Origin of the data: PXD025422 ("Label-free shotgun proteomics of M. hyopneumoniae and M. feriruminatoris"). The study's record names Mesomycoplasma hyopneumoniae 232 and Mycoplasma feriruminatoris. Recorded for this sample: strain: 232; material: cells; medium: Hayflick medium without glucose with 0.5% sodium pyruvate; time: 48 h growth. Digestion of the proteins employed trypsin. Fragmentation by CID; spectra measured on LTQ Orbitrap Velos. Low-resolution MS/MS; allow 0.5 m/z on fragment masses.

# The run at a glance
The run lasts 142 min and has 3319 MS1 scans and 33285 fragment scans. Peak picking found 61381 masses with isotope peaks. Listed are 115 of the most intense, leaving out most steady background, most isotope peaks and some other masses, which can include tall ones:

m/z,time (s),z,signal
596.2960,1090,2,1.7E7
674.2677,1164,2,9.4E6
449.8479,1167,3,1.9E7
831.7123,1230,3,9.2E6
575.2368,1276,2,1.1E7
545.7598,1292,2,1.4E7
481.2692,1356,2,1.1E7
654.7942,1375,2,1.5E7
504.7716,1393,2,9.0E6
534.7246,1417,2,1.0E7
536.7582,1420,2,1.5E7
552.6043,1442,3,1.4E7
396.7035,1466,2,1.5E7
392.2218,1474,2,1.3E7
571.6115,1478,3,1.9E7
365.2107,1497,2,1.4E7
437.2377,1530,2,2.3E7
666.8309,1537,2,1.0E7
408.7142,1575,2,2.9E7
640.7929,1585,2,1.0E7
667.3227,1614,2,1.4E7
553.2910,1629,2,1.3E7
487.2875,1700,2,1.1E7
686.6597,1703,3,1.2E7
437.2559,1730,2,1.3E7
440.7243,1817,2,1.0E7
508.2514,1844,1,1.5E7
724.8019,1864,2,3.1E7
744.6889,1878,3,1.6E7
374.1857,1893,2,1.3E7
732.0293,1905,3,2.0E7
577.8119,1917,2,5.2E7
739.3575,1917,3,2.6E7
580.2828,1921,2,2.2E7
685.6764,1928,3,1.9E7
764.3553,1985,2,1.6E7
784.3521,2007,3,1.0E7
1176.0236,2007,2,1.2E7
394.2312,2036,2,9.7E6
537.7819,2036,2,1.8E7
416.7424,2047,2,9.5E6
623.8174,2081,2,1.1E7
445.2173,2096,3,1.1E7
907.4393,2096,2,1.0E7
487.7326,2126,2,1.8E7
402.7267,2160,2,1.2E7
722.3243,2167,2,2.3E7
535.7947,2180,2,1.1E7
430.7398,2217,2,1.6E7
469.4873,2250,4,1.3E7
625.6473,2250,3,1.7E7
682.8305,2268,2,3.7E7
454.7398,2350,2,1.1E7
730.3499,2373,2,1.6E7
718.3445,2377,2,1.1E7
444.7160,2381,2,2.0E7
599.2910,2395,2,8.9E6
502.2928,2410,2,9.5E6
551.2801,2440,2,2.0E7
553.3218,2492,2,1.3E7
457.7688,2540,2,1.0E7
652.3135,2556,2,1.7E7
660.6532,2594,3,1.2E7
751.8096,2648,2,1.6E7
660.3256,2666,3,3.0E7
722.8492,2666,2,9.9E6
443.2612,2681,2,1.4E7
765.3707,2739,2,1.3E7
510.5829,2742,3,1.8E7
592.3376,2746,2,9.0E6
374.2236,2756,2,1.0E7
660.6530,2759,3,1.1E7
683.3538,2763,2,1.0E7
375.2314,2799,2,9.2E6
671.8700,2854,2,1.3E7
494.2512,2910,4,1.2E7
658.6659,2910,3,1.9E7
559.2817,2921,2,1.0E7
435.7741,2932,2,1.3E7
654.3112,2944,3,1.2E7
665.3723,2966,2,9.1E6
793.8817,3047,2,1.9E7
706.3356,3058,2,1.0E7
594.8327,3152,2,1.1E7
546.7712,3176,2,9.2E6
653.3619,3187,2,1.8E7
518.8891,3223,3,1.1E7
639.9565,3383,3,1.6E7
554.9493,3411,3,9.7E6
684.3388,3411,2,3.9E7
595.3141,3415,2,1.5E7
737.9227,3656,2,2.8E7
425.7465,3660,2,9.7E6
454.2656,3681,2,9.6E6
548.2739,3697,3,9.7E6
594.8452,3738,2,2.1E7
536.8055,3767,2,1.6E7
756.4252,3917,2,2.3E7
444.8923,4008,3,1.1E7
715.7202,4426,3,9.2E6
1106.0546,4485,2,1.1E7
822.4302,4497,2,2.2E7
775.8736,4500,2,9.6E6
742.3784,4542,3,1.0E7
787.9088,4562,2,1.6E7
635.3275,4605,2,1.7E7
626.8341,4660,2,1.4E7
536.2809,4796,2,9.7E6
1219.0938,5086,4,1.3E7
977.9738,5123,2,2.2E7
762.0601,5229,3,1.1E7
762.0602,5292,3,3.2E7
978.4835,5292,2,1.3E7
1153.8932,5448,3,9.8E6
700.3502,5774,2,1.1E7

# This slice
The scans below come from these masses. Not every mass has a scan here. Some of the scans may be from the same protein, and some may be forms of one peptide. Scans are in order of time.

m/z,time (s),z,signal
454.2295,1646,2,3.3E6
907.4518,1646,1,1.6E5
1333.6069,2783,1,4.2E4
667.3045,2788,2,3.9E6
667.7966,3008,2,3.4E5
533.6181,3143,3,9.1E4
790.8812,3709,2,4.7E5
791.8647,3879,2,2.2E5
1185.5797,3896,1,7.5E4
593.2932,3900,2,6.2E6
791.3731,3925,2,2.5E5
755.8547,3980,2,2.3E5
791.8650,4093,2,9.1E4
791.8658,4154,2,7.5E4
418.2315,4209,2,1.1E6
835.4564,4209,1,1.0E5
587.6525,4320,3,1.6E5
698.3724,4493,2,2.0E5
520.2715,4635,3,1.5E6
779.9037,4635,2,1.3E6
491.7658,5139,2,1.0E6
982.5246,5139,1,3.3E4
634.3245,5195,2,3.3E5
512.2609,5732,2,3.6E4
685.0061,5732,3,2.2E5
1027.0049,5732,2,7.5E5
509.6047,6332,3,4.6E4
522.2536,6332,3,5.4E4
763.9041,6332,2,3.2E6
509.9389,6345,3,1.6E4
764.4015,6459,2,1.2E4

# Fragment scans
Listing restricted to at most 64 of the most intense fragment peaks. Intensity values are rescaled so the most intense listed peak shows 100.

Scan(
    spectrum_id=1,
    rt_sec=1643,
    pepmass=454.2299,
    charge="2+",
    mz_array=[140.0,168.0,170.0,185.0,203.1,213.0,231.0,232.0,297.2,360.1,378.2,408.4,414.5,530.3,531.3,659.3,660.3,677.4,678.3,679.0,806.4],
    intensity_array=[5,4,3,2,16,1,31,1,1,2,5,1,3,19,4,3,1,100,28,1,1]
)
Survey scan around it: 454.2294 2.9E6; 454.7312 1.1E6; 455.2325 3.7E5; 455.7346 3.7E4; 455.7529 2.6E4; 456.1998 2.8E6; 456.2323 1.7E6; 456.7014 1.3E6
Interpreted peaks: 203.1 (a2), 213.0 (b2-18), 231.0 (b2), 360.1 (b3-18), 378.2 (b3), 530.3 (y5), 531.3 (y5 13C), 659.3 (y6-18), 677.4 (y6), 678.3 (y6 13C)
What it could be:
- TEFSPQAK - 0.90

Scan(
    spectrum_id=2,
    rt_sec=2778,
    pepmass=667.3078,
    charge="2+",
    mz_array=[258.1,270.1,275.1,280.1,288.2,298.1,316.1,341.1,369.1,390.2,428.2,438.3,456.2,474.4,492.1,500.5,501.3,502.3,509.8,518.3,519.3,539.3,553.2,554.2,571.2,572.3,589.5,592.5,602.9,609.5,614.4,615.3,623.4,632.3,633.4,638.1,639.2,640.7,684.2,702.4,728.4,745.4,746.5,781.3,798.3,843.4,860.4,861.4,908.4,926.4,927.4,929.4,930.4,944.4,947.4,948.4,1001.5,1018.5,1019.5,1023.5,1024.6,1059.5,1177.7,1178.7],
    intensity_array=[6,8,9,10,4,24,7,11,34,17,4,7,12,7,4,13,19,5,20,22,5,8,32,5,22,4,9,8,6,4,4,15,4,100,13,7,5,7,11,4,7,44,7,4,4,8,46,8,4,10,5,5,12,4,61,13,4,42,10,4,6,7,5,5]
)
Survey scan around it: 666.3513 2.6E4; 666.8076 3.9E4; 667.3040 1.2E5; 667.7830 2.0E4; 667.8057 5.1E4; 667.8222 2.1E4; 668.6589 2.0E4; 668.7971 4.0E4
Interpreted peaks: 258.1 (y2-17), 275.1 (y2), 288.2 (a2), 298.1 (b2-18), 316.1 (b2), 369.1 (b3-18), 390.2 (y3), 456.2 (b4-18), 501.3 (y4-17), 502.3 (y4-17 13C), 509.8 (y9^2), 518.3 (y4), 519.3 (y4 13C), 571.2 (b5-18), 572.3 (b5-18 13C), 602.9 (y10^2), 615.3 (y5-17), 632.3 (y5), 633.4 (y5 13C), 684.2 (b6-18), 702.4 (b6), 728.4 (y6-17), 745.4 (y6), 746.5 (y6 13C), 798.3 (b7-18), 843.4 (y7-17), 860.4 (y7), 861.4 (y7 13C), 926.4 (b8-18), 929.4 (y8-18), 930.4 (y8-17), 944.4 (b8), 947.4 (y8), 948.4 (y8 13C), 1001.5 (y9-17), 1018.5 (y9), 1019.5 (y9 13C), 1059.5 (b9)
What it could be:
- EWASDLNQDQK - 0.99

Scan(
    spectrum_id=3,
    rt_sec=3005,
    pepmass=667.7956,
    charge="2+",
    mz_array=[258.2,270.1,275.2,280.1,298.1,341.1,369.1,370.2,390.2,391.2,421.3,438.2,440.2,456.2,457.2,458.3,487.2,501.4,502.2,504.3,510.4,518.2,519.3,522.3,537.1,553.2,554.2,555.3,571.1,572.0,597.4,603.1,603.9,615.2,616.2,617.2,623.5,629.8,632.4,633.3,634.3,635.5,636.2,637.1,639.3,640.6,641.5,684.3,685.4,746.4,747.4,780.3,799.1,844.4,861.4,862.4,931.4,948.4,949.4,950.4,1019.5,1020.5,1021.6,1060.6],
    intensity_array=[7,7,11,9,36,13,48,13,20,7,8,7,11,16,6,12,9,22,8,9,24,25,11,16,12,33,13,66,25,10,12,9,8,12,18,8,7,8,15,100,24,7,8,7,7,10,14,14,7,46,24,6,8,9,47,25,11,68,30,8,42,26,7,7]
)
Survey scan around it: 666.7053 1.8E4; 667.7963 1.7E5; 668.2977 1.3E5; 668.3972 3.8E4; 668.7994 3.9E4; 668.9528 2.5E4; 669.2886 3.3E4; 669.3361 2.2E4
Relative to scan 2, the neutral mass is about 0.98 Da heavier. The peaks in common include scan 2's y2, y3 and y4.
Interpreted peaks: 258.2 (y2-17), 275.2 (y2), 298.1 (b2-18), 369.1 (b3-18), 370.2 (b3-18 13C), 390.2 (y3), 391.2 (y3 13C), 456.2 (b4-18), 510.4 (y9^2), 518.2 (y4), 519.3 (y4 13C), 571.1 (b5-18), 572.0 (b5-18 13C), 633.3 (y5), 634.3 (y5 13C), 684.3 (b6-18), 685.4 (b6-18 13C), 746.4 (y6), 747.4 (y6 13C), 861.4 (y7), 862.4 (y7 13C), 931.4 (y8-17), 948.4 (y8), 949.4 (y8 13C), 1019.5 (y9), 1020.5 (y9 13C), 1060.6 (b9)
What it could be:
- EWASDLN[+0.9840]QDQK - 0.65
- EWASDLNQ[+0.9840]DQK - 0.30

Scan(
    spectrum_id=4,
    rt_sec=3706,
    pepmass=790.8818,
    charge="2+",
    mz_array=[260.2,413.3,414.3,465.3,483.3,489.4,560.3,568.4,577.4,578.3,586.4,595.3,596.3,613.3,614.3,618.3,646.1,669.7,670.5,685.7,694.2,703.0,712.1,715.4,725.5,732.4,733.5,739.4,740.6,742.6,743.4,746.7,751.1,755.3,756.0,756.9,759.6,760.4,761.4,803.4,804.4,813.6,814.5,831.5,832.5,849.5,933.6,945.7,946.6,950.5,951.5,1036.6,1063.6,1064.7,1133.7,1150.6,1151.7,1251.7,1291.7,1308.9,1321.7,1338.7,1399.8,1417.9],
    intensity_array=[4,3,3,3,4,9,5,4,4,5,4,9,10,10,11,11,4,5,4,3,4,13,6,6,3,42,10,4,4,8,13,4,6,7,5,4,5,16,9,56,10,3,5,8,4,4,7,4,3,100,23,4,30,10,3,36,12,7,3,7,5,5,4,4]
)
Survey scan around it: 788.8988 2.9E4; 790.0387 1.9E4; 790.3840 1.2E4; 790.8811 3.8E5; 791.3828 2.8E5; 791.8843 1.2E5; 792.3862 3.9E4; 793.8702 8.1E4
Interpreted peaks: 260.2 (y2), 413.3 (b5-18), 414.3 (b5-17), 489.4 (y4), 613.3 (b7-18), 614.3 (b7-17), 618.3 (y5), 703.0 (y13-18^2), 712.1 (y13^2), 715.4 (y6-17), 732.4 (y6), 733.5 (y6 13C), 760.4 (b8-18), 803.4 (y7), 804.4 (y7 13C), 831.5 (b9-18), 849.5 (b9), 933.6 (y8-17), 950.5 (y8), 951.5 (y8 13C), 1063.6 (y9), 1064.7 (y9 13C), 1133.7 (y10-17), 1150.6 (y10), 1151.7 (y10 13C), 1251.7 (y11), 1291.7 (y12-17), 1321.7 (b13)
What it could be:
- ASNGTSLFANENDLK - 0.99

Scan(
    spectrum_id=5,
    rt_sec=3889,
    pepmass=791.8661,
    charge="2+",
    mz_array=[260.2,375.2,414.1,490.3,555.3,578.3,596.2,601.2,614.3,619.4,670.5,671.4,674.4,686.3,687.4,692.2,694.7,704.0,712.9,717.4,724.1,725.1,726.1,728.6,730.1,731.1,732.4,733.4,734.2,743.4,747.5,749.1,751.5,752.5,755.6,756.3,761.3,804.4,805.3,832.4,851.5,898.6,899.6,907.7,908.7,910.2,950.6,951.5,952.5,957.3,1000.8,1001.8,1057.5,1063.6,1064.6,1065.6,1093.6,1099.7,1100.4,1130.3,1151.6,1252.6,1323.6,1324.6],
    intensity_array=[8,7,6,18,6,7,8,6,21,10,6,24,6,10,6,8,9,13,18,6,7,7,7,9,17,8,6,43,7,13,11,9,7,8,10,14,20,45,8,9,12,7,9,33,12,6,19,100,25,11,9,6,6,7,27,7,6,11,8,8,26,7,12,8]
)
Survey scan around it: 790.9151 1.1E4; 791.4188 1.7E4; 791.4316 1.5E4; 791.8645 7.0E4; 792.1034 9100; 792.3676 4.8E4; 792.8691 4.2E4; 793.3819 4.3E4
Interpreted peaks: 260.2 (y2), 375.2 (y3), 414.1 (b5-18), 490.3 (y4), 601.2 (y5-18), 614.3 (b7-18), 619.4 (y5), 704.0 (y13-18^2), 712.9 (y13^2), 733.4 (y6), 747.5 (y14-18^2), 751.5 (a8), 756.3 (y14^2), 761.3 (b8-18), 804.4 (y7), 805.3 (y7 13C), 832.4 (b9-18), 951.5 (y8), 952.5 (y8 13C), 1064.6 (y9), 1065.6 (y9 13C), 1093.6 (b11), 1151.6 (y10), 1252.6 (y11), 1323.6 (b13), 1324.6 (b13 13C)
What it could be:
- ASN[+0.9840]GTSLFANEN[+0.9840]DLK - 0.95

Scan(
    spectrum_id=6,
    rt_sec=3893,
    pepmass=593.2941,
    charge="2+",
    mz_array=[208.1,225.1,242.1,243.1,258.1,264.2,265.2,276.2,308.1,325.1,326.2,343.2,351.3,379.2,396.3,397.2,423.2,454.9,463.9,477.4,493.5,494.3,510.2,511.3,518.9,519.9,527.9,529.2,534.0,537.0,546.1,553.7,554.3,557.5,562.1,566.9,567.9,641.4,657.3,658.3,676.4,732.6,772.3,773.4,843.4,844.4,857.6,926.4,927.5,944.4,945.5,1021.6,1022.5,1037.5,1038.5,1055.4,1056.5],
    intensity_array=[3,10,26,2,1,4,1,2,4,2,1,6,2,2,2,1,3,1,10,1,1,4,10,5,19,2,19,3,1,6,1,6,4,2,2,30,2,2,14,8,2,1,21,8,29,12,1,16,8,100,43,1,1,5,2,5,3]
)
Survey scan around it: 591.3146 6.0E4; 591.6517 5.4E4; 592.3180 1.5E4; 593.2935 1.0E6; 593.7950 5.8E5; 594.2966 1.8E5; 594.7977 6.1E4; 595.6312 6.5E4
Interpreted peaks: 225.1 (b2-17), 242.1 (b2), 325.1 (b3-18), 343.2 (b3), 396.3 (b4-18), 423.2 (y3), 463.9 (y8-18^2), 510.2 (y4), 527.9 (y9-18^2), 529.2 (b5), 537.0 (y9^2), 657.3 (y5), 772.3 (y6), 773.4 (y6 13C), 843.4 (y7), 844.4 (y7 13C), 926.4 (y8-18), 944.4 (y8), 945.5 (y8 13C), 1055.4 (y9-17), 1056.5 (y9-17 13C)
What it could be:
- LQTADFSFEK - 0.99

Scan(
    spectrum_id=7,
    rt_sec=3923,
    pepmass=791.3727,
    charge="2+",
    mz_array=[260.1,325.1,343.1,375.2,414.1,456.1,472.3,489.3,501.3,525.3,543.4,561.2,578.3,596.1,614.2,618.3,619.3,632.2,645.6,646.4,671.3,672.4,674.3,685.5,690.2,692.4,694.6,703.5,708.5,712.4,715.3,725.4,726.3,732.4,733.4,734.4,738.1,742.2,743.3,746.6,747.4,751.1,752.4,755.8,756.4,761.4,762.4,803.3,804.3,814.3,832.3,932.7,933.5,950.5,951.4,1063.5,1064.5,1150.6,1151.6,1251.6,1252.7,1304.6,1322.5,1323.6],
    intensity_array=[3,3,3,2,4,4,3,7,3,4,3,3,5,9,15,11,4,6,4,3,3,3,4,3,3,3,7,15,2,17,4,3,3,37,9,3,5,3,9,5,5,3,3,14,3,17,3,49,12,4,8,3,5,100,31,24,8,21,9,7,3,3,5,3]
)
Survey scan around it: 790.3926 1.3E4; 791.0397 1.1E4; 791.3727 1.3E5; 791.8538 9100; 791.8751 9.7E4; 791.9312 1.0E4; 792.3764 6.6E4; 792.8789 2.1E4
Against scan 5, this peptide measures about 0.99 Da lighter. The peaks in common include that scan's y2, y3 and y13^2.
Interpreted peaks: 260.1 (y2), 375.2 (y3), 414.1 (b5-18), 472.3 (y4-17), 489.3 (y4), 501.3 (b6-18), 614.2 (b7-18), 618.3 (y5), 619.3 (y5 13C), 632.2 (b7), 703.5 (y13-18^2), 712.4 (y13^2), 715.3 (y6-17), 732.4 (y6), 733.4 (y6 13C), 755.8 (y14^2), 761.4 (b8-18), 803.3 (y7), 804.3 (y7 13C), 832.3 (b9-18), 950.5 (y8), 951.4 (y8 13C), 1063.5 (y9), 1064.5 (y9 13C), 1150.6 (y10), 1151.6 (y10 13C), 1251.6 (y11), 1252.7 (y11 13C), 1304.6 (b13-18), 1322.5 (b13), 1323.6 (b13 13C)
What it could be:
- ASN[+0.9840]GTSLFANENDLK - 0.95

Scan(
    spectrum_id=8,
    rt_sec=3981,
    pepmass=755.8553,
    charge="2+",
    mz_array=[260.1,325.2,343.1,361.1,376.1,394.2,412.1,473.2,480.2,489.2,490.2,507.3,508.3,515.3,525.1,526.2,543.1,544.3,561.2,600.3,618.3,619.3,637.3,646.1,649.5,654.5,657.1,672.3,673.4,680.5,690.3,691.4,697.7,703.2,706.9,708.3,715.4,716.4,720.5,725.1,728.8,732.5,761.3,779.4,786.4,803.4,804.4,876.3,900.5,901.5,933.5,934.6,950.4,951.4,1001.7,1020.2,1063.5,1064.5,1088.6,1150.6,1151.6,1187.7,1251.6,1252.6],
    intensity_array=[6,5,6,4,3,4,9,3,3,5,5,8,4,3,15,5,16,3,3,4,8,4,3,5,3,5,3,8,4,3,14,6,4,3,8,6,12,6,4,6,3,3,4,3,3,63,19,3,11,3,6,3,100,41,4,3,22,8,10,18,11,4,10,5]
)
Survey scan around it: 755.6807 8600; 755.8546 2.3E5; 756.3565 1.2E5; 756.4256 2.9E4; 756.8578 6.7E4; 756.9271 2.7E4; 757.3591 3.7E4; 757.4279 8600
Interpreted peaks: 260.1 (y2), 343.1 (b4-17), 473.2 (y4-17), 490.2 (y4), 619.3 (y5), 690.3 (b7-17), 691.4 (b7-17 13C), 715.4 (y6-18), 716.4 (y6-18 13C), 761.3 (b8-17), 786.4 (y7-18), 804.4 (y7), 933.5 (y8-18), 934.6 (y8-18 13C), 951.4 (y8), 1064.5 (y9), 1151.6 (y10), 1251.6 (b12)
What it could be:
- SNGTSLFANEDDLK - 0.99

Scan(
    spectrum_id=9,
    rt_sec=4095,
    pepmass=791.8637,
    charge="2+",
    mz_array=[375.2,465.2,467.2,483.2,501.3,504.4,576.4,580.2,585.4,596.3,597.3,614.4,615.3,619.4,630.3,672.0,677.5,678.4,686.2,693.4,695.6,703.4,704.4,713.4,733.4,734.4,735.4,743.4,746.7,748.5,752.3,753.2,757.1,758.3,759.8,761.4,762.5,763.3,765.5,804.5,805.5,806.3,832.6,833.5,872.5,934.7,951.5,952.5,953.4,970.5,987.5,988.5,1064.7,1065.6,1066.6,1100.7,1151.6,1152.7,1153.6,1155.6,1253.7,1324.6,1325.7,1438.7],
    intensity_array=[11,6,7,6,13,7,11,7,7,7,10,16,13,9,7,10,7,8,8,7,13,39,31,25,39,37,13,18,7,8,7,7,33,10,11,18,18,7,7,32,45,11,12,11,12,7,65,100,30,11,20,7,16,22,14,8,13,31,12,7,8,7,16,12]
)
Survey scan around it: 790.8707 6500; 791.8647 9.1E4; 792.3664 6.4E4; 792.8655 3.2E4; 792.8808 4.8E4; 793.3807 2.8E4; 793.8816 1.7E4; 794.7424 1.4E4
Compared with scan 8, the neutral mass is about 72.02 Da heavier. The peaks in common include scan 8's y5, y7, y8, y9 and y10.
Interpreted peaks: 375.2 (y3), 501.3 (b6-18), 576.4 (y10^2), 614.4 (b7-18), 619.4 (y5), 733.4 (y6), 761.4 (b8-18), 804.5 (y7), 951.5 (y8), 1064.7 (y9), 1065.6 (a11), 1151.6 (y10)
What it could be:
- ASN[+0.9840]GTSLFANEDDLK - 0.95

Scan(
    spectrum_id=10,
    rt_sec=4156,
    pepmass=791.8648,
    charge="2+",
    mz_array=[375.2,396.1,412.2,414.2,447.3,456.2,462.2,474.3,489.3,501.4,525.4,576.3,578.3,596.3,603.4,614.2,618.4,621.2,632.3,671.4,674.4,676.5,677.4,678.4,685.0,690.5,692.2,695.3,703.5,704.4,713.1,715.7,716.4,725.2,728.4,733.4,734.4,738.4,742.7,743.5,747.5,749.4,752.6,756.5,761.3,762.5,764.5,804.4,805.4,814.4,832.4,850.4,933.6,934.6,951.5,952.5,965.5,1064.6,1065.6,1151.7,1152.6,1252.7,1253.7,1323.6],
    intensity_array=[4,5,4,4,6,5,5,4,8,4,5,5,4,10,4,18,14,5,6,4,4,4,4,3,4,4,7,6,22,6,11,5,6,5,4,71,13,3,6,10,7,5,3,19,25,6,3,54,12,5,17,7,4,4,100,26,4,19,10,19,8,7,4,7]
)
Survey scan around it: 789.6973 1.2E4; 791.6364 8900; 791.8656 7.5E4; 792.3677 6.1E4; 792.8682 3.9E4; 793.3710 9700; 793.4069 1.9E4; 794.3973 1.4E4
Same precursor as scan 5, but 4 min later. A modification may sit on another residue here, which would move the fragments between the two sites. Recurring here: that scan's y6, y7, y8, y9, y10, y11, y13^2 and y14^2.
Interpreted peaks: 375.2 (y3), 414.2 (b5-18), 489.3 (y4), 501.4 (b6-18), 576.3 (y10^2), 614.2 (b7-18), 618.4 (y5), 632.3 (b7), 713.1 (y13^2), 716.4 (y6-17), 733.4 (y6), 734.4 (y6 13C), 756.5 (y14^2), 761.3 (b8-18), 804.4 (y7), 805.4 (y7 13C), 832.4 (b9-18), 850.4 (b9), 951.5 (y8), 952.5 (y8 13C), 965.5 (b10), 1064.6 (y9), 1065.6 (y9 13C), 1151.7 (y10), 1152.6 (y10 13C), 1252.7 (y11), 1253.7 (y11 13C), 1323.6 (b13)
What it could be:
- ASN[+0.9840]GTSLFAN[+0.9840]ENDLK - 0.95

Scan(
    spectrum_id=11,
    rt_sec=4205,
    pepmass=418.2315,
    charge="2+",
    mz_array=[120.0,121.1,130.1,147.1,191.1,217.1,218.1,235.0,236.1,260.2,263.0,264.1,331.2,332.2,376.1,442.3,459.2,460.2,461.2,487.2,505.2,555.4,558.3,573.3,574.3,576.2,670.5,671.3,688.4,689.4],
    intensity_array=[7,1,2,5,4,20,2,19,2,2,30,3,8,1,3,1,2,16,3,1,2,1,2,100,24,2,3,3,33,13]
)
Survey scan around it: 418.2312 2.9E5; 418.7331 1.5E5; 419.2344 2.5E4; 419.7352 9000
Interpreted peaks: 147.1 (y1), 235.0 (a2), 260.2 (y2), 263.0 (b2), 331.2 (y3), 376.1 (b3), 460.2 (y4), 461.2 (y4 13C), 487.2 (b4-18), 505.2 (b4), 573.3 (y5), 574.3 (y5 13C), 576.2 (b5), 670.5 (y6-18), 688.4 (y6), 689.4 (b6)
What it could be:
- FDLEALK - 0.99

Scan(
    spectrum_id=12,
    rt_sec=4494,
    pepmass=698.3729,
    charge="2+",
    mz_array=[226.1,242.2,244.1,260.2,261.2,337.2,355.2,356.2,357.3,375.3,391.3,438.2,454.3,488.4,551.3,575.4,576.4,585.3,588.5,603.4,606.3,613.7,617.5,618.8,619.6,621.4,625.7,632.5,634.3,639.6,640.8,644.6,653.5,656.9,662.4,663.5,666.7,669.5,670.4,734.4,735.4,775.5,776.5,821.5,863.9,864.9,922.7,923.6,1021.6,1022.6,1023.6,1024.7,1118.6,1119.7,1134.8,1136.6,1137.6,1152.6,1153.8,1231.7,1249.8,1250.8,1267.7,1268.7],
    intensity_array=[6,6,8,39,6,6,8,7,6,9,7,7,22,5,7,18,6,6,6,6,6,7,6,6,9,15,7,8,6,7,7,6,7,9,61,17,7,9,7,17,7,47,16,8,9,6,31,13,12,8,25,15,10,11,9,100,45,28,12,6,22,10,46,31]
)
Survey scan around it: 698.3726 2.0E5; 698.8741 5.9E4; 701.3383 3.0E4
Interpreted peaks: 226.1 (b2-18), 242.2 (y2-18), 244.1 (b2), 260.2 (y2), 355.2 (b3-18), 375.3 (y3), 488.4 (y4), 575.4 (y5), 576.4 (y5 13C), 603.4 (b5-18), 621.4 (b5), 634.3 (y11^2), 662.4 (y6), 663.5 (y6 13C), 734.4 (b6), 735.4 (b6 13C), 775.5 (y7), 776.5 (y7 13C), 821.5 (b7), 922.7 (y8), 923.6 (y8 13C), 1021.6 (b9), 1022.6 (b9 13C), 1023.6 (y9), 1024.7 (y9 13C), 1118.6 (b10-18), 1136.6 (b10), 1137.6 (b10 13C), 1152.6 (y10), 1153.8 (y10 13C), 1231.7 (b11-18), 1249.8 (b11), 1250.8 (b11 13C), 1267.7 (y11), 1268.7 (y11 13C)
What it could be:
- KDETFLSSIDLK - 0.99

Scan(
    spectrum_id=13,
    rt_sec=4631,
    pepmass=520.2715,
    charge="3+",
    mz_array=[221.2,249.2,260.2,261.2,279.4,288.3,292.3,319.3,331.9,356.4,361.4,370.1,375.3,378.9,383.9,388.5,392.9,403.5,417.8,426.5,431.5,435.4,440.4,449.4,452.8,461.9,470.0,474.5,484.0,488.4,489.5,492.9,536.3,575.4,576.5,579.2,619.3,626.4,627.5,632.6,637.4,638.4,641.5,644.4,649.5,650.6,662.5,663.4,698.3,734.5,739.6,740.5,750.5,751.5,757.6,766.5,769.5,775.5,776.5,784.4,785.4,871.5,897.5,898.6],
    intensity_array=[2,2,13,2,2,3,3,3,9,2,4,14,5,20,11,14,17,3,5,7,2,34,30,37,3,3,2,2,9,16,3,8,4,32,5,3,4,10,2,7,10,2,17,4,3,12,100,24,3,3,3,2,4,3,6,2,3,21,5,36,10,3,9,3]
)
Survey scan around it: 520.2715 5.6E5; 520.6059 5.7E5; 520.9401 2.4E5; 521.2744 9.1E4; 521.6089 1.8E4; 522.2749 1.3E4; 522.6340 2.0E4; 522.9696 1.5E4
Compared with scan 12, the neutral mass is about 163.06 Da heavier. Shared peaks include scan 12's y2, y3, y4, y5, y6 and y7. Shifted by that mass: that scan's b5 to 784.4 (b6 here), b6 to 897.5 (b7 here).
Interpreted peaks: 260.2 (y2), 292.3 (b2), 331.9 (y6^2), 375.3 (y3), 383.9 (b6-18^2), 388.5 (y7^2), 392.9 (b6^2), 440.4 (b7-18^2), 449.4 (b7^2), 461.9 (y8^2), 484.0 (b8-18^2), 488.4 (y4), 489.5 (y4 13C), 492.9 (b8^2), 575.4 (y5), 576.5 (y5 13C), 637.4 (b5), 638.4 (b5 13C), 641.5 (b11-18^2), 644.4 (y6-18), 650.6 (b11^2), 662.5 (y6), 663.4 (y6 13C), 775.5 (y7), 776.5 (y7 13C), 784.4 (b6), 785.4 (b6 13C), 897.5 (b7), 898.6 (b7 13C)
What it could be:
- YKDETFLSSIDLK - 0.99

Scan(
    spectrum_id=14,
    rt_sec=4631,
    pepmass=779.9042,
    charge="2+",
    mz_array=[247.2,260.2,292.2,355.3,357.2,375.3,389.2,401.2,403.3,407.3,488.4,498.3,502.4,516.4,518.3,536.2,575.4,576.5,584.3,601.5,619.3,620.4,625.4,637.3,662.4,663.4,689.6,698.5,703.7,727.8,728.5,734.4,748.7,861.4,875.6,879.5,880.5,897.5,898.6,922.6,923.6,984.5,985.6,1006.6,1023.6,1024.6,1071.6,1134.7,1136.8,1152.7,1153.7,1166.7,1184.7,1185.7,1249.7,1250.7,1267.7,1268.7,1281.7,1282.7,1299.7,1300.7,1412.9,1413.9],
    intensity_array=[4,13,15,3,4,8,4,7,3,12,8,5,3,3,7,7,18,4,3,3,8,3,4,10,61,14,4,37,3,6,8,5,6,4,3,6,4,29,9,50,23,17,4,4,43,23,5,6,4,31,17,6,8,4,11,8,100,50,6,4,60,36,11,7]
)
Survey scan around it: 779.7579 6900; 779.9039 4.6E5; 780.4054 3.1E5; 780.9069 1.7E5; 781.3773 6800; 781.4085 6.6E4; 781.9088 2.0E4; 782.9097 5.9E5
Same neutral mass as scan 13, at another charge and at about the same time. The peaks in common include scan 13's b2, b5, b7, y2, y3, y4, y5 and y6.
Interpreted peaks: 260.2 (y2), 292.2 (b2), 357.2 (y3-18), 375.3 (y3), 389.2 (b3-18), 407.3 (b3), 488.4 (y4), 518.3 (b4-18), 536.2 (b4), 575.4 (y5), 576.5 (y5 13C), 619.3 (b5-18), 637.3 (b5), 662.4 (y6), 663.4 (y6 13C), 698.5 (y12^2), 879.5 (b7-18), 897.5 (b7), 898.6 (b7 13C), 922.6 (y8), 923.6 (y8 13C), 984.5 (b8), 985.6 (b8 13C), 1006.6 (y9-17), 1023.6 (y9), 1024.6 (y9 13C), 1071.6 (b9), 1134.7 (y10-18), 1152.7 (y10), 1153.7 (y10 13C), 1166.7 (b10-18), 1184.7 (b10), 1185.7 (b10 13C), 1249.7 (y11-18), 1267.7 (y11), 1268.7 (y11 13C), 1281.7 (b11-18), 1299.7 (b11), 1300.7 (b11 13C), 1412.9 (b12), 1413.9 (b12 13C)
What it could be:
- YKDETFLSSIDLK - 0.99

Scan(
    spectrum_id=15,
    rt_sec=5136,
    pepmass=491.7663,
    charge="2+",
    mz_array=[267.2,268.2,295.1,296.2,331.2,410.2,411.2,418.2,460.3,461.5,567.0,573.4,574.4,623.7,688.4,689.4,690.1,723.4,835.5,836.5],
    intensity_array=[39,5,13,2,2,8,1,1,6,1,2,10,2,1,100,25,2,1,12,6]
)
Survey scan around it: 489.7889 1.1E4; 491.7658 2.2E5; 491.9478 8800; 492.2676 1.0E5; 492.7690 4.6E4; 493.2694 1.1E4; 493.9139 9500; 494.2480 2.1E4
Compared with scan 11, this peptide measures about 147.07 Da heavier. Recurring here: that scan's y3, y4, y5 and y6. Shifted by that mass: scan 11's b2 to 410.2 (b3 here), b5 to 723.4 (b6 here), b6 to 836.5 (b7 here).
Interpreted peaks: 267.2 (a2), 295.1 (b2), 331.2 (y3), 410.2 (b3), 411.2 (b3 13C), 460.3 (y4), 461.5 (y4 13C), 573.4 (y5), 574.4 (y5 13C), 688.4 (y6), 689.4 (y6 13C), 723.4 (b6), 835.5 (y7), 836.5 (b7)
What it could be:
- FFDLEALK - 0.99

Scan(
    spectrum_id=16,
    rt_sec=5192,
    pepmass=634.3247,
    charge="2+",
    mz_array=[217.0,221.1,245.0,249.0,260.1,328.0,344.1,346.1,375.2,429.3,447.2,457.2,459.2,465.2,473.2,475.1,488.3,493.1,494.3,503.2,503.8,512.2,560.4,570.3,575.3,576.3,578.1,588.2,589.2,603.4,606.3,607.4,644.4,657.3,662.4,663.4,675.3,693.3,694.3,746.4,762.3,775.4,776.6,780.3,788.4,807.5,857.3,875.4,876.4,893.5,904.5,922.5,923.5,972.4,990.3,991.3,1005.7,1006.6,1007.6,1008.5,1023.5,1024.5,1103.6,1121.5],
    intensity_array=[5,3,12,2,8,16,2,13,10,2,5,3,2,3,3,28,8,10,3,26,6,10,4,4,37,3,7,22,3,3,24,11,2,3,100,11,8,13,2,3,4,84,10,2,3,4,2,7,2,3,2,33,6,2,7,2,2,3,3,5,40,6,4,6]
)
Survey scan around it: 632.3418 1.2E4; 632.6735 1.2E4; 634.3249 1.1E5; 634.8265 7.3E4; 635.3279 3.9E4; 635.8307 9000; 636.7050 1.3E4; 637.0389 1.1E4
Relative to scan 12, the neutral mass is about 128.10 Da lighter. The peaks in common include that scan's y2, y3, y4, y5, y6, y7, y8 and y9. Shifted by that mass: that scan's b5 to 493.1 (b4 here), b6 to 606.3 (b5 here), b7 to 693.3 (b6 here), b9 to 893.5 (b8 here), b10 to 1008.5 (b9 here).
Interpreted peaks: 217.0 (a2), 245.0 (b2), 260.1 (y2), 328.0 (b3-18), 346.1 (b3), 375.2 (y3), 465.2 (a4), 475.1 (b4-18), 488.3 (y4), 493.1 (b4), 494.3 (b4 13C), 503.2 (y9-18^2), 512.2 (y9^2), 575.3 (y5), 576.3 (y5 13C), 588.2 (b5-18), 589.2 (b5-18 13C), 606.3 (b5), 607.4 (b5 13C), 644.4 (y6-18), 662.4 (y6), 663.4 (y6 13C), 675.3 (b6-18), 693.3 (b6), 694.3 (b6 13C), 762.3 (b7-18), 775.4 (y7), 776.6 (y7 13C), 780.3 (b7), 875.4 (b8-18), 876.4 (b8-18 13C), 893.5 (b8), 904.5 (y8-18), 922.5 (y8), 923.5 (y8 13C), 990.3 (b9-18), 991.3 (b9-18 13C), 1006.6 (y9-17), 1008.5 (b9), 1023.5 (y9), 1024.5 (y9 13C), 1103.6 (b10-18), 1121.5 (b10)
What it could be:
- DETFLSSIDLK - 0.99

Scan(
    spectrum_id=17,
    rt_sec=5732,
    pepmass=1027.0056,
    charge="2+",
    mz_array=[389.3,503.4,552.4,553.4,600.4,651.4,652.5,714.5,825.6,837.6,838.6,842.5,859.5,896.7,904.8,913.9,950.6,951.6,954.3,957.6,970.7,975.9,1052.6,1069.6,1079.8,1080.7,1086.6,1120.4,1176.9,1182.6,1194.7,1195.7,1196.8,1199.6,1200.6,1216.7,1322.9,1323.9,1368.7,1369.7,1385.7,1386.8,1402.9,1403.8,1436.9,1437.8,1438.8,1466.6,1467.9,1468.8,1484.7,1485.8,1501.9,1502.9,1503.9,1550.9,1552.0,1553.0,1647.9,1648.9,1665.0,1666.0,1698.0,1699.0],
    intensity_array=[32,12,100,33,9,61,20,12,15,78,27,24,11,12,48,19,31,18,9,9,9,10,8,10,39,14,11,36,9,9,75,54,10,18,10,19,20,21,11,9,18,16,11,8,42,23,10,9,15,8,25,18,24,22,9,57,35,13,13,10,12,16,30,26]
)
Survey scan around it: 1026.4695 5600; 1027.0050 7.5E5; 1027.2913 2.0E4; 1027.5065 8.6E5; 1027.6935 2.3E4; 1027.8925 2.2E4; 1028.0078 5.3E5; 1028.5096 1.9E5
Interpreted peaks: 389.3 (y3), 503.4 (b4), 552.4 (y4), 553.4 (y4 13C), 600.4 (b5-17), 651.4 (y5), 652.5 (y5 13C), 714.5 (b6-17), 837.6 (y6), 838.6 (y6 13C), 842.5 (b7-17), 859.5 (b7), 904.8 (y14-18^2), 950.6 (y7), 951.6 (y7 13C), 957.6 (b8-17), 970.7 (y15^2), 1079.8 (y8), 1080.7 (y8 13C), 1086.6 (b9-17), 1194.7 (y9), 1195.7 (y9 13C), 1199.6 (b10-17), 1200.6 (b10-17 13C), 1216.7 (b10), 1322.9 (y10), 1385.7 (b11-17), 1386.8 (b11-17 13C), 1402.9 (b11), 1403.8 (b11 13C), 1436.9 (y11), 1437.8 (y11 13C), 1484.7 (b12-17), 1485.8 (b12-17 13C), 1501.9 (b12), 1502.9 (b12 13C), 1550.9 (y12), 1552.0 (y12 13C), 1647.9 (b13-17), 1648.9 (b13-17 13C), 1665.0 (b13), 1698.0 (y13), 1699.0 (y13 13C)
What it could be:
- LNQFNNQDELWVYLEK - 0.99

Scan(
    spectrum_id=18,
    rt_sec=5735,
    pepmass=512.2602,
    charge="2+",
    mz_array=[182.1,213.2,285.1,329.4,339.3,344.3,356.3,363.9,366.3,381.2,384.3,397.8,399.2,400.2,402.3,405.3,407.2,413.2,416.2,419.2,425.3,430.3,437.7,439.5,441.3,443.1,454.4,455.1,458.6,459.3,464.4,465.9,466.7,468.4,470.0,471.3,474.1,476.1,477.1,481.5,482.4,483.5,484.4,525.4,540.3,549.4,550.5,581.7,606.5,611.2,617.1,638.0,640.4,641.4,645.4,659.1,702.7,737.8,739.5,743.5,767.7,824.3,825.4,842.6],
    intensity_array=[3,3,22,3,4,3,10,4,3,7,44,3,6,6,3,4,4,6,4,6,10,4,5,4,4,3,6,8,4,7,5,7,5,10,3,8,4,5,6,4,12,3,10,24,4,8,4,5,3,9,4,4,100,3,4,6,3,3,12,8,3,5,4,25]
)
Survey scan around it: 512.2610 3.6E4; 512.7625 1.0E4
Interpreted peaks: 182.1 (y1), 285.1 (b3), 356.3 (a4), 366.3 (b4-18), 384.3 (b4), 482.4 (b5-17), 483.5 (b5-17 13C), 525.4 (y4), 640.4 (y5), 641.4 (y5 13C), 739.5 (y6), 743.5 (b7), 842.6 (b8)
What it could be:
- GNLVDPFVY - 0.99

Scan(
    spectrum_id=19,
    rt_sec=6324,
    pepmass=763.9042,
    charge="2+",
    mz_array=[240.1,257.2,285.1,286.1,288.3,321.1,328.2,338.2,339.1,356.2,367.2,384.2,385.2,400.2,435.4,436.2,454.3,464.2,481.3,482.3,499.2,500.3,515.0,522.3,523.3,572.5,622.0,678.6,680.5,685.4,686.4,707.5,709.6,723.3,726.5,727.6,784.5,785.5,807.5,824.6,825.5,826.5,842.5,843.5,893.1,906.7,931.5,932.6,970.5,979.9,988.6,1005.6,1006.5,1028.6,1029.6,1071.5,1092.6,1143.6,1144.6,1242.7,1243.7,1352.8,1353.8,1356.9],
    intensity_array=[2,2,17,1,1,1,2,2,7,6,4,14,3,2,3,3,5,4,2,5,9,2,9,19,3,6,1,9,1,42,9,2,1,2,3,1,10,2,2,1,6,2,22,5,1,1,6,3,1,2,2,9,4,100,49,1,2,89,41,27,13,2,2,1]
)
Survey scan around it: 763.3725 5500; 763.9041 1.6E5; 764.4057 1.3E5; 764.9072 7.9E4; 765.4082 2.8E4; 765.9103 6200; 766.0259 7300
Against scan 18, this peptide measures about 503.29 Da heavier. The peaks in common include that scan's b3, b4 and b8. Shifted by that mass: that scan's y1 to 685.4 (y5 here), y4 to 1028.6 (y8 here), y5 to 1143.6 (y9 here), y6 to 1242.7 (y10 here).
Interpreted peaks: 257.2 (a3), 285.1 (b3), 288.3 (y2), 356.2 (a4), 367.2 (b4-17), 384.2 (b4), 385.2 (b4 13C), 435.4 (y3), 482.3 (b5-17), 499.2 (b5), 500.3 (b5 13C), 515.0 (y8^2), 522.3 (y4), 523.3 (y4 13C), 572.5 (y9^2), 678.6 (y11^2), 685.4 (y5), 686.4 (y5 13C), 784.5 (y6), 785.5 (y6 13C), 825.5 (b8-17), 826.5 (b8-17 13C), 842.5 (b8), 843.5 (b8 13C), 931.5 (y7), 932.6 (y7 13C), 988.6 (b9-17), 1005.6 (b9), 1006.5 (b9 13C), 1028.6 (y8), 1029.6 (y8 13C), 1092.6 (b10), 1143.6 (y9), 1144.6 (y9 13C), 1242.7 (y10), 1243.7 (y10 13C), 1352.8 (b12), 1353.8 (b12 13C)
What it could be:
- GNLVDPFVYSFIR - 0.99

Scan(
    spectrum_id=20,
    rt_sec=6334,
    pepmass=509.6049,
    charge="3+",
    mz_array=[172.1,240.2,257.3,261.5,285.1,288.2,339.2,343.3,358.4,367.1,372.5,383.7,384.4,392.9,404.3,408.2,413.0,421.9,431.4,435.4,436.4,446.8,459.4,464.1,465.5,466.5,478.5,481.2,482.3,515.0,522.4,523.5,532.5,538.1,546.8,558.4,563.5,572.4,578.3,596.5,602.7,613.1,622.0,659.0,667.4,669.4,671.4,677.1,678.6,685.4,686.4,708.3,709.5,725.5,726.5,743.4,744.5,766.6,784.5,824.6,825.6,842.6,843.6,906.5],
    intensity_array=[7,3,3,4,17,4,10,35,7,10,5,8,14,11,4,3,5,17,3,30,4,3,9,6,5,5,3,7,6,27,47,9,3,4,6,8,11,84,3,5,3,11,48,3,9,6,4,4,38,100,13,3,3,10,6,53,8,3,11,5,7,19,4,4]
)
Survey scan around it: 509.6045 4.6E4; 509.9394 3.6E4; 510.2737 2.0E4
Same neutral mass as scan 19, in a different charge state and at about the same time. Shared peaks include that scan's y2, y3, y4, y5, y6, y8^2, y9^2 and y11^2.
Interpreted peaks: 172.1 (b2), 257.3 (a3), 285.1 (b3), 288.2 (y2), 343.3 (y5^2), 384.4 (b4), 392.9 (y6^2), 421.9 (b8^2), 435.4 (y3), 436.4 (y3 13C), 466.5 (y7^2), 515.0 (y8^2), 522.4 (y4), 523.5 (y4 13C), 546.8 (b10^2), 563.5 (y9-18^2), 572.4 (y9^2), 596.5 (b6), 613.1 (y10-18^2), 622.0 (y10^2), 667.4 (y5-18), 678.6 (y11^2), 685.4 (y5), 686.4 (y5 13C), 725.5 (b7-18), 743.4 (b7), 744.5 (b7 13C), 784.5 (y6), 842.6 (b8), 843.6 (b8 13C)
What it could be:
- GNLVDPFVYSFIR - 0.99

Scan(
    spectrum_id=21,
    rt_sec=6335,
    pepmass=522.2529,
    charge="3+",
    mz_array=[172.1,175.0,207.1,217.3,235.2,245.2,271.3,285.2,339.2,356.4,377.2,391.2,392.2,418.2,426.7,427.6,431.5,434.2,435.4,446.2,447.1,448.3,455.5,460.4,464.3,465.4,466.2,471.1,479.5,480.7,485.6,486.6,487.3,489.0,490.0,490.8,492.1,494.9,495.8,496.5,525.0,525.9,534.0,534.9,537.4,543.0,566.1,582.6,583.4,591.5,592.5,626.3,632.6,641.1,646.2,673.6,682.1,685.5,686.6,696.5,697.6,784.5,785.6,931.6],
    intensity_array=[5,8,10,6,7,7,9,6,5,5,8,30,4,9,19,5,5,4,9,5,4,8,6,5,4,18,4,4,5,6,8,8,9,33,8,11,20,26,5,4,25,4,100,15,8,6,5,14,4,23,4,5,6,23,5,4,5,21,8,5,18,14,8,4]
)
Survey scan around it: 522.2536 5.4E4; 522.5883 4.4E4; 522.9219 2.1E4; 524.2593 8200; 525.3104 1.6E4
Against scan 19, the neutral mass is about 37.94 Da heavier. Shared peaks include that scan's b3, y3, y5, y6 and y7. Moved by the same mass, divided by the ion's charge: that scan's b5 to 537.4, y9^2 to 591.5, y11^2 to 697.6.
Interpreted peaks: 172.1 (b2), 175.0 (y1), 271.3 (y2-17), 285.2 (b3), 391.2 (b7^2), 418.2 (y3-17), 435.4 (y3), 537.4 (b5), 591.5 (y9^2), 641.1 (y10^2), 685.5 (y5), 686.6 (y5 13C), 697.6 (y11^2), 784.5 (y6), 785.6 (y6 13C), 931.6 (y7)
What it could be:
- GNLVDPFVYSFIR with a calcium ion in place of two protons (+37.947 Da); the site is not settled - 0.90

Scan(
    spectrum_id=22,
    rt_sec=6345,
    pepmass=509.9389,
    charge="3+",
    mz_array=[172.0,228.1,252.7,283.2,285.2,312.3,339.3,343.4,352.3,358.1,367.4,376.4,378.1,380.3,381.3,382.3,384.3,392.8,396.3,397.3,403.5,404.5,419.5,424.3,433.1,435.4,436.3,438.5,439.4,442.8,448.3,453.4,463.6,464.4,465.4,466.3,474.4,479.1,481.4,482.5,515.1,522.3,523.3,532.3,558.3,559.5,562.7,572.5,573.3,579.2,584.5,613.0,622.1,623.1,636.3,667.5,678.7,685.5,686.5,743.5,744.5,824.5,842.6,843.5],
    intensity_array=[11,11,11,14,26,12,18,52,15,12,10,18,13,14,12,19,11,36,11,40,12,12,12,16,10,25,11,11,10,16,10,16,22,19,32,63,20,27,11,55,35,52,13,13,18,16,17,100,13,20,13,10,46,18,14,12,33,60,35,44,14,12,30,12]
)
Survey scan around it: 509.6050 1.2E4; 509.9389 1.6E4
Interpreted peaks: 285.2 (b3), 343.4 (y5^2), 384.3 (b4), 392.8 (y6^2), 435.4 (y3), 466.3 (y7^2), 515.1 (y8^2), 522.3 (y4), 523.3 (y4 13C), 572.5 (y9^2), 622.1 (y10^2), 667.5 (y5-18), 678.7 (y11^2), 685.5 (y5), 686.5 (y5 13C), 743.5 (b7), 744.5 (b7 13C), 842.6 (b8), 843.5 (b8 13C)
What it could be:
- GNLVDPFVYSFIR picked at isotope +1 - 0.99

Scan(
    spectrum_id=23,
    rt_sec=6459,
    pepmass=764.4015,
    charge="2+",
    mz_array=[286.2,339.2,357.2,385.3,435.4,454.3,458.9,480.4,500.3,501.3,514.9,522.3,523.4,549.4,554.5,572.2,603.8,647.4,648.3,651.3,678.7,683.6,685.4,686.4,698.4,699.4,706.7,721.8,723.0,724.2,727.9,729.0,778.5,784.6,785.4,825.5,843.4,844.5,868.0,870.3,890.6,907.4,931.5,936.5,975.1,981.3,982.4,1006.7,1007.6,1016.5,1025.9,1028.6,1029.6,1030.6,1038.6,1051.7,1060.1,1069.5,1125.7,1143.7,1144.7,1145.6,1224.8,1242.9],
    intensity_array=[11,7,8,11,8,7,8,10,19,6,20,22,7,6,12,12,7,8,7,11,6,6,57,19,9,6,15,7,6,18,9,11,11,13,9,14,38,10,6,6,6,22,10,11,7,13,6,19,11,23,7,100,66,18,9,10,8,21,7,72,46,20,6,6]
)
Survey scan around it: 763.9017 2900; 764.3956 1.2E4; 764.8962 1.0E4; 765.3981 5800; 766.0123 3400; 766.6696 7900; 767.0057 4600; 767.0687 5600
Against scan 19, the neutral mass is about 0.99 Da heavier. Recurring here: scan 19's y4, y5, y6, y7, y8, y8^2, y9 and y10.
Interpreted peaks: 286.2 (b3), 357.2 (a4), 385.3 (b4), 435.4 (y3), 500.3 (b5), 501.3 (b5 13C), 514.9 (y8^2), 522.3 (y4), 523.4 (y4 13C), 685.4 (y5), 686.4 (y5 13C), 784.6 (y6), 825.5 (b8-18), 843.4 (b8), 844.5 (b8 13C), 931.5 (y7), 1006.7 (b9), 1007.6 (b9 13C), 1028.6 (y8), 1029.6 (y8 13C), 1125.7 (y9-18), 1143.7 (y9), 1144.7 (y9 13C), 1224.8 (y10-18), 1242.9 (y10)
What it could be:
- GN[+0.9840]LVDPFVYSFIR - 0.90

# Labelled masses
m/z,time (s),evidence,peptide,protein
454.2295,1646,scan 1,TEFSPQAK,mhp493
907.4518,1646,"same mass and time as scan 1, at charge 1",TEFSPQAK,mhp493
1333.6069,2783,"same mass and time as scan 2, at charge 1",EWASDLNQDQK,mhp493
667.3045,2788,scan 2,EWASDLNQDQK,mhp493
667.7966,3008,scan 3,EWASDLN[+0.9840]QDQK (site uncertain),mhp493
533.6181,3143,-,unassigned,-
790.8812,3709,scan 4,ASNGTSLFANENDLK,mhp493
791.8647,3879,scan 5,ASN[+0.9840]GTSLFANEN[+0.9840]DLK,mhp493
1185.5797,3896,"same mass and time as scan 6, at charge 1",LQTADFSFEK,mhp493
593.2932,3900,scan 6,LQTADFSFEK,mhp493
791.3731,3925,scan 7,ASN[+0.9840]GTSLFANENDLK,mhp493
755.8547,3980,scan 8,SNGTSLFANEDDLK,mhp493 (or a close relative)
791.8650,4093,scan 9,ASN[+0.9840]GTSLFANEDDLK,mhp493 (or a close relative)
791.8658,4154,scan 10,ASN[+0.9840]GTSLFAN[+0.9840]ENDLK,mhp493
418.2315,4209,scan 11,FDLEALK,mhp493
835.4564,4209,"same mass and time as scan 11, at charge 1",FDLEALK,mhp493
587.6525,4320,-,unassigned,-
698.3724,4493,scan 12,KDETFLSSIDLK,mhp493
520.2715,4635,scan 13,YKDETFLSSIDLK,mhp493
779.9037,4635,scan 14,YKDETFLSSIDLK,mhp493
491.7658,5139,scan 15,FFDLEALK,mhp493
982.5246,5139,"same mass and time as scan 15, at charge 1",FFDLEALK,mhp493
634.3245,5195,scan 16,DETFLSSIDLK,mhp493
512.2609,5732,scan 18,GNLVDPFVY,mhp493
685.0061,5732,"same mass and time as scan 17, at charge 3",LNQFNNQDELWVYLEK,mhp493
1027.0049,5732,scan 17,LNQFNNQDELWVYLEK,mhp493
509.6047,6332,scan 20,GNLVDPFVYSFIR,mhp493
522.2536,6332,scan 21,"GNLVDPFVYSFIR plus a calcium ion in place of two protons (+37.947 Da), site not determined",mhp493
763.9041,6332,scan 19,GNLVDPFVYSFIR,mhp493
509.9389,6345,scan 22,GNLVDPFVYSFIR picked at isotope +1,mhp493
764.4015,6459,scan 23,GN[+0.9840]LVDPFVYSFIR,mhp493

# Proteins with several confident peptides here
- Scans 1, 2, 3, 4, 5, 6, 7, 8, 9, 10, 11, 12, 13, 14, 15, 16, 17, 18, 19, 20, 21, 22 and 23: 14 peptides of Uncharacterized protein (mhp493, Q600G2, Mesomycoplasma hyopneumoniae). These scans cover residues 203-226, 231-253, 260-270, 278-285 and 293-320 of its 1879 residues. 2 of the peptides could also come from a close relative.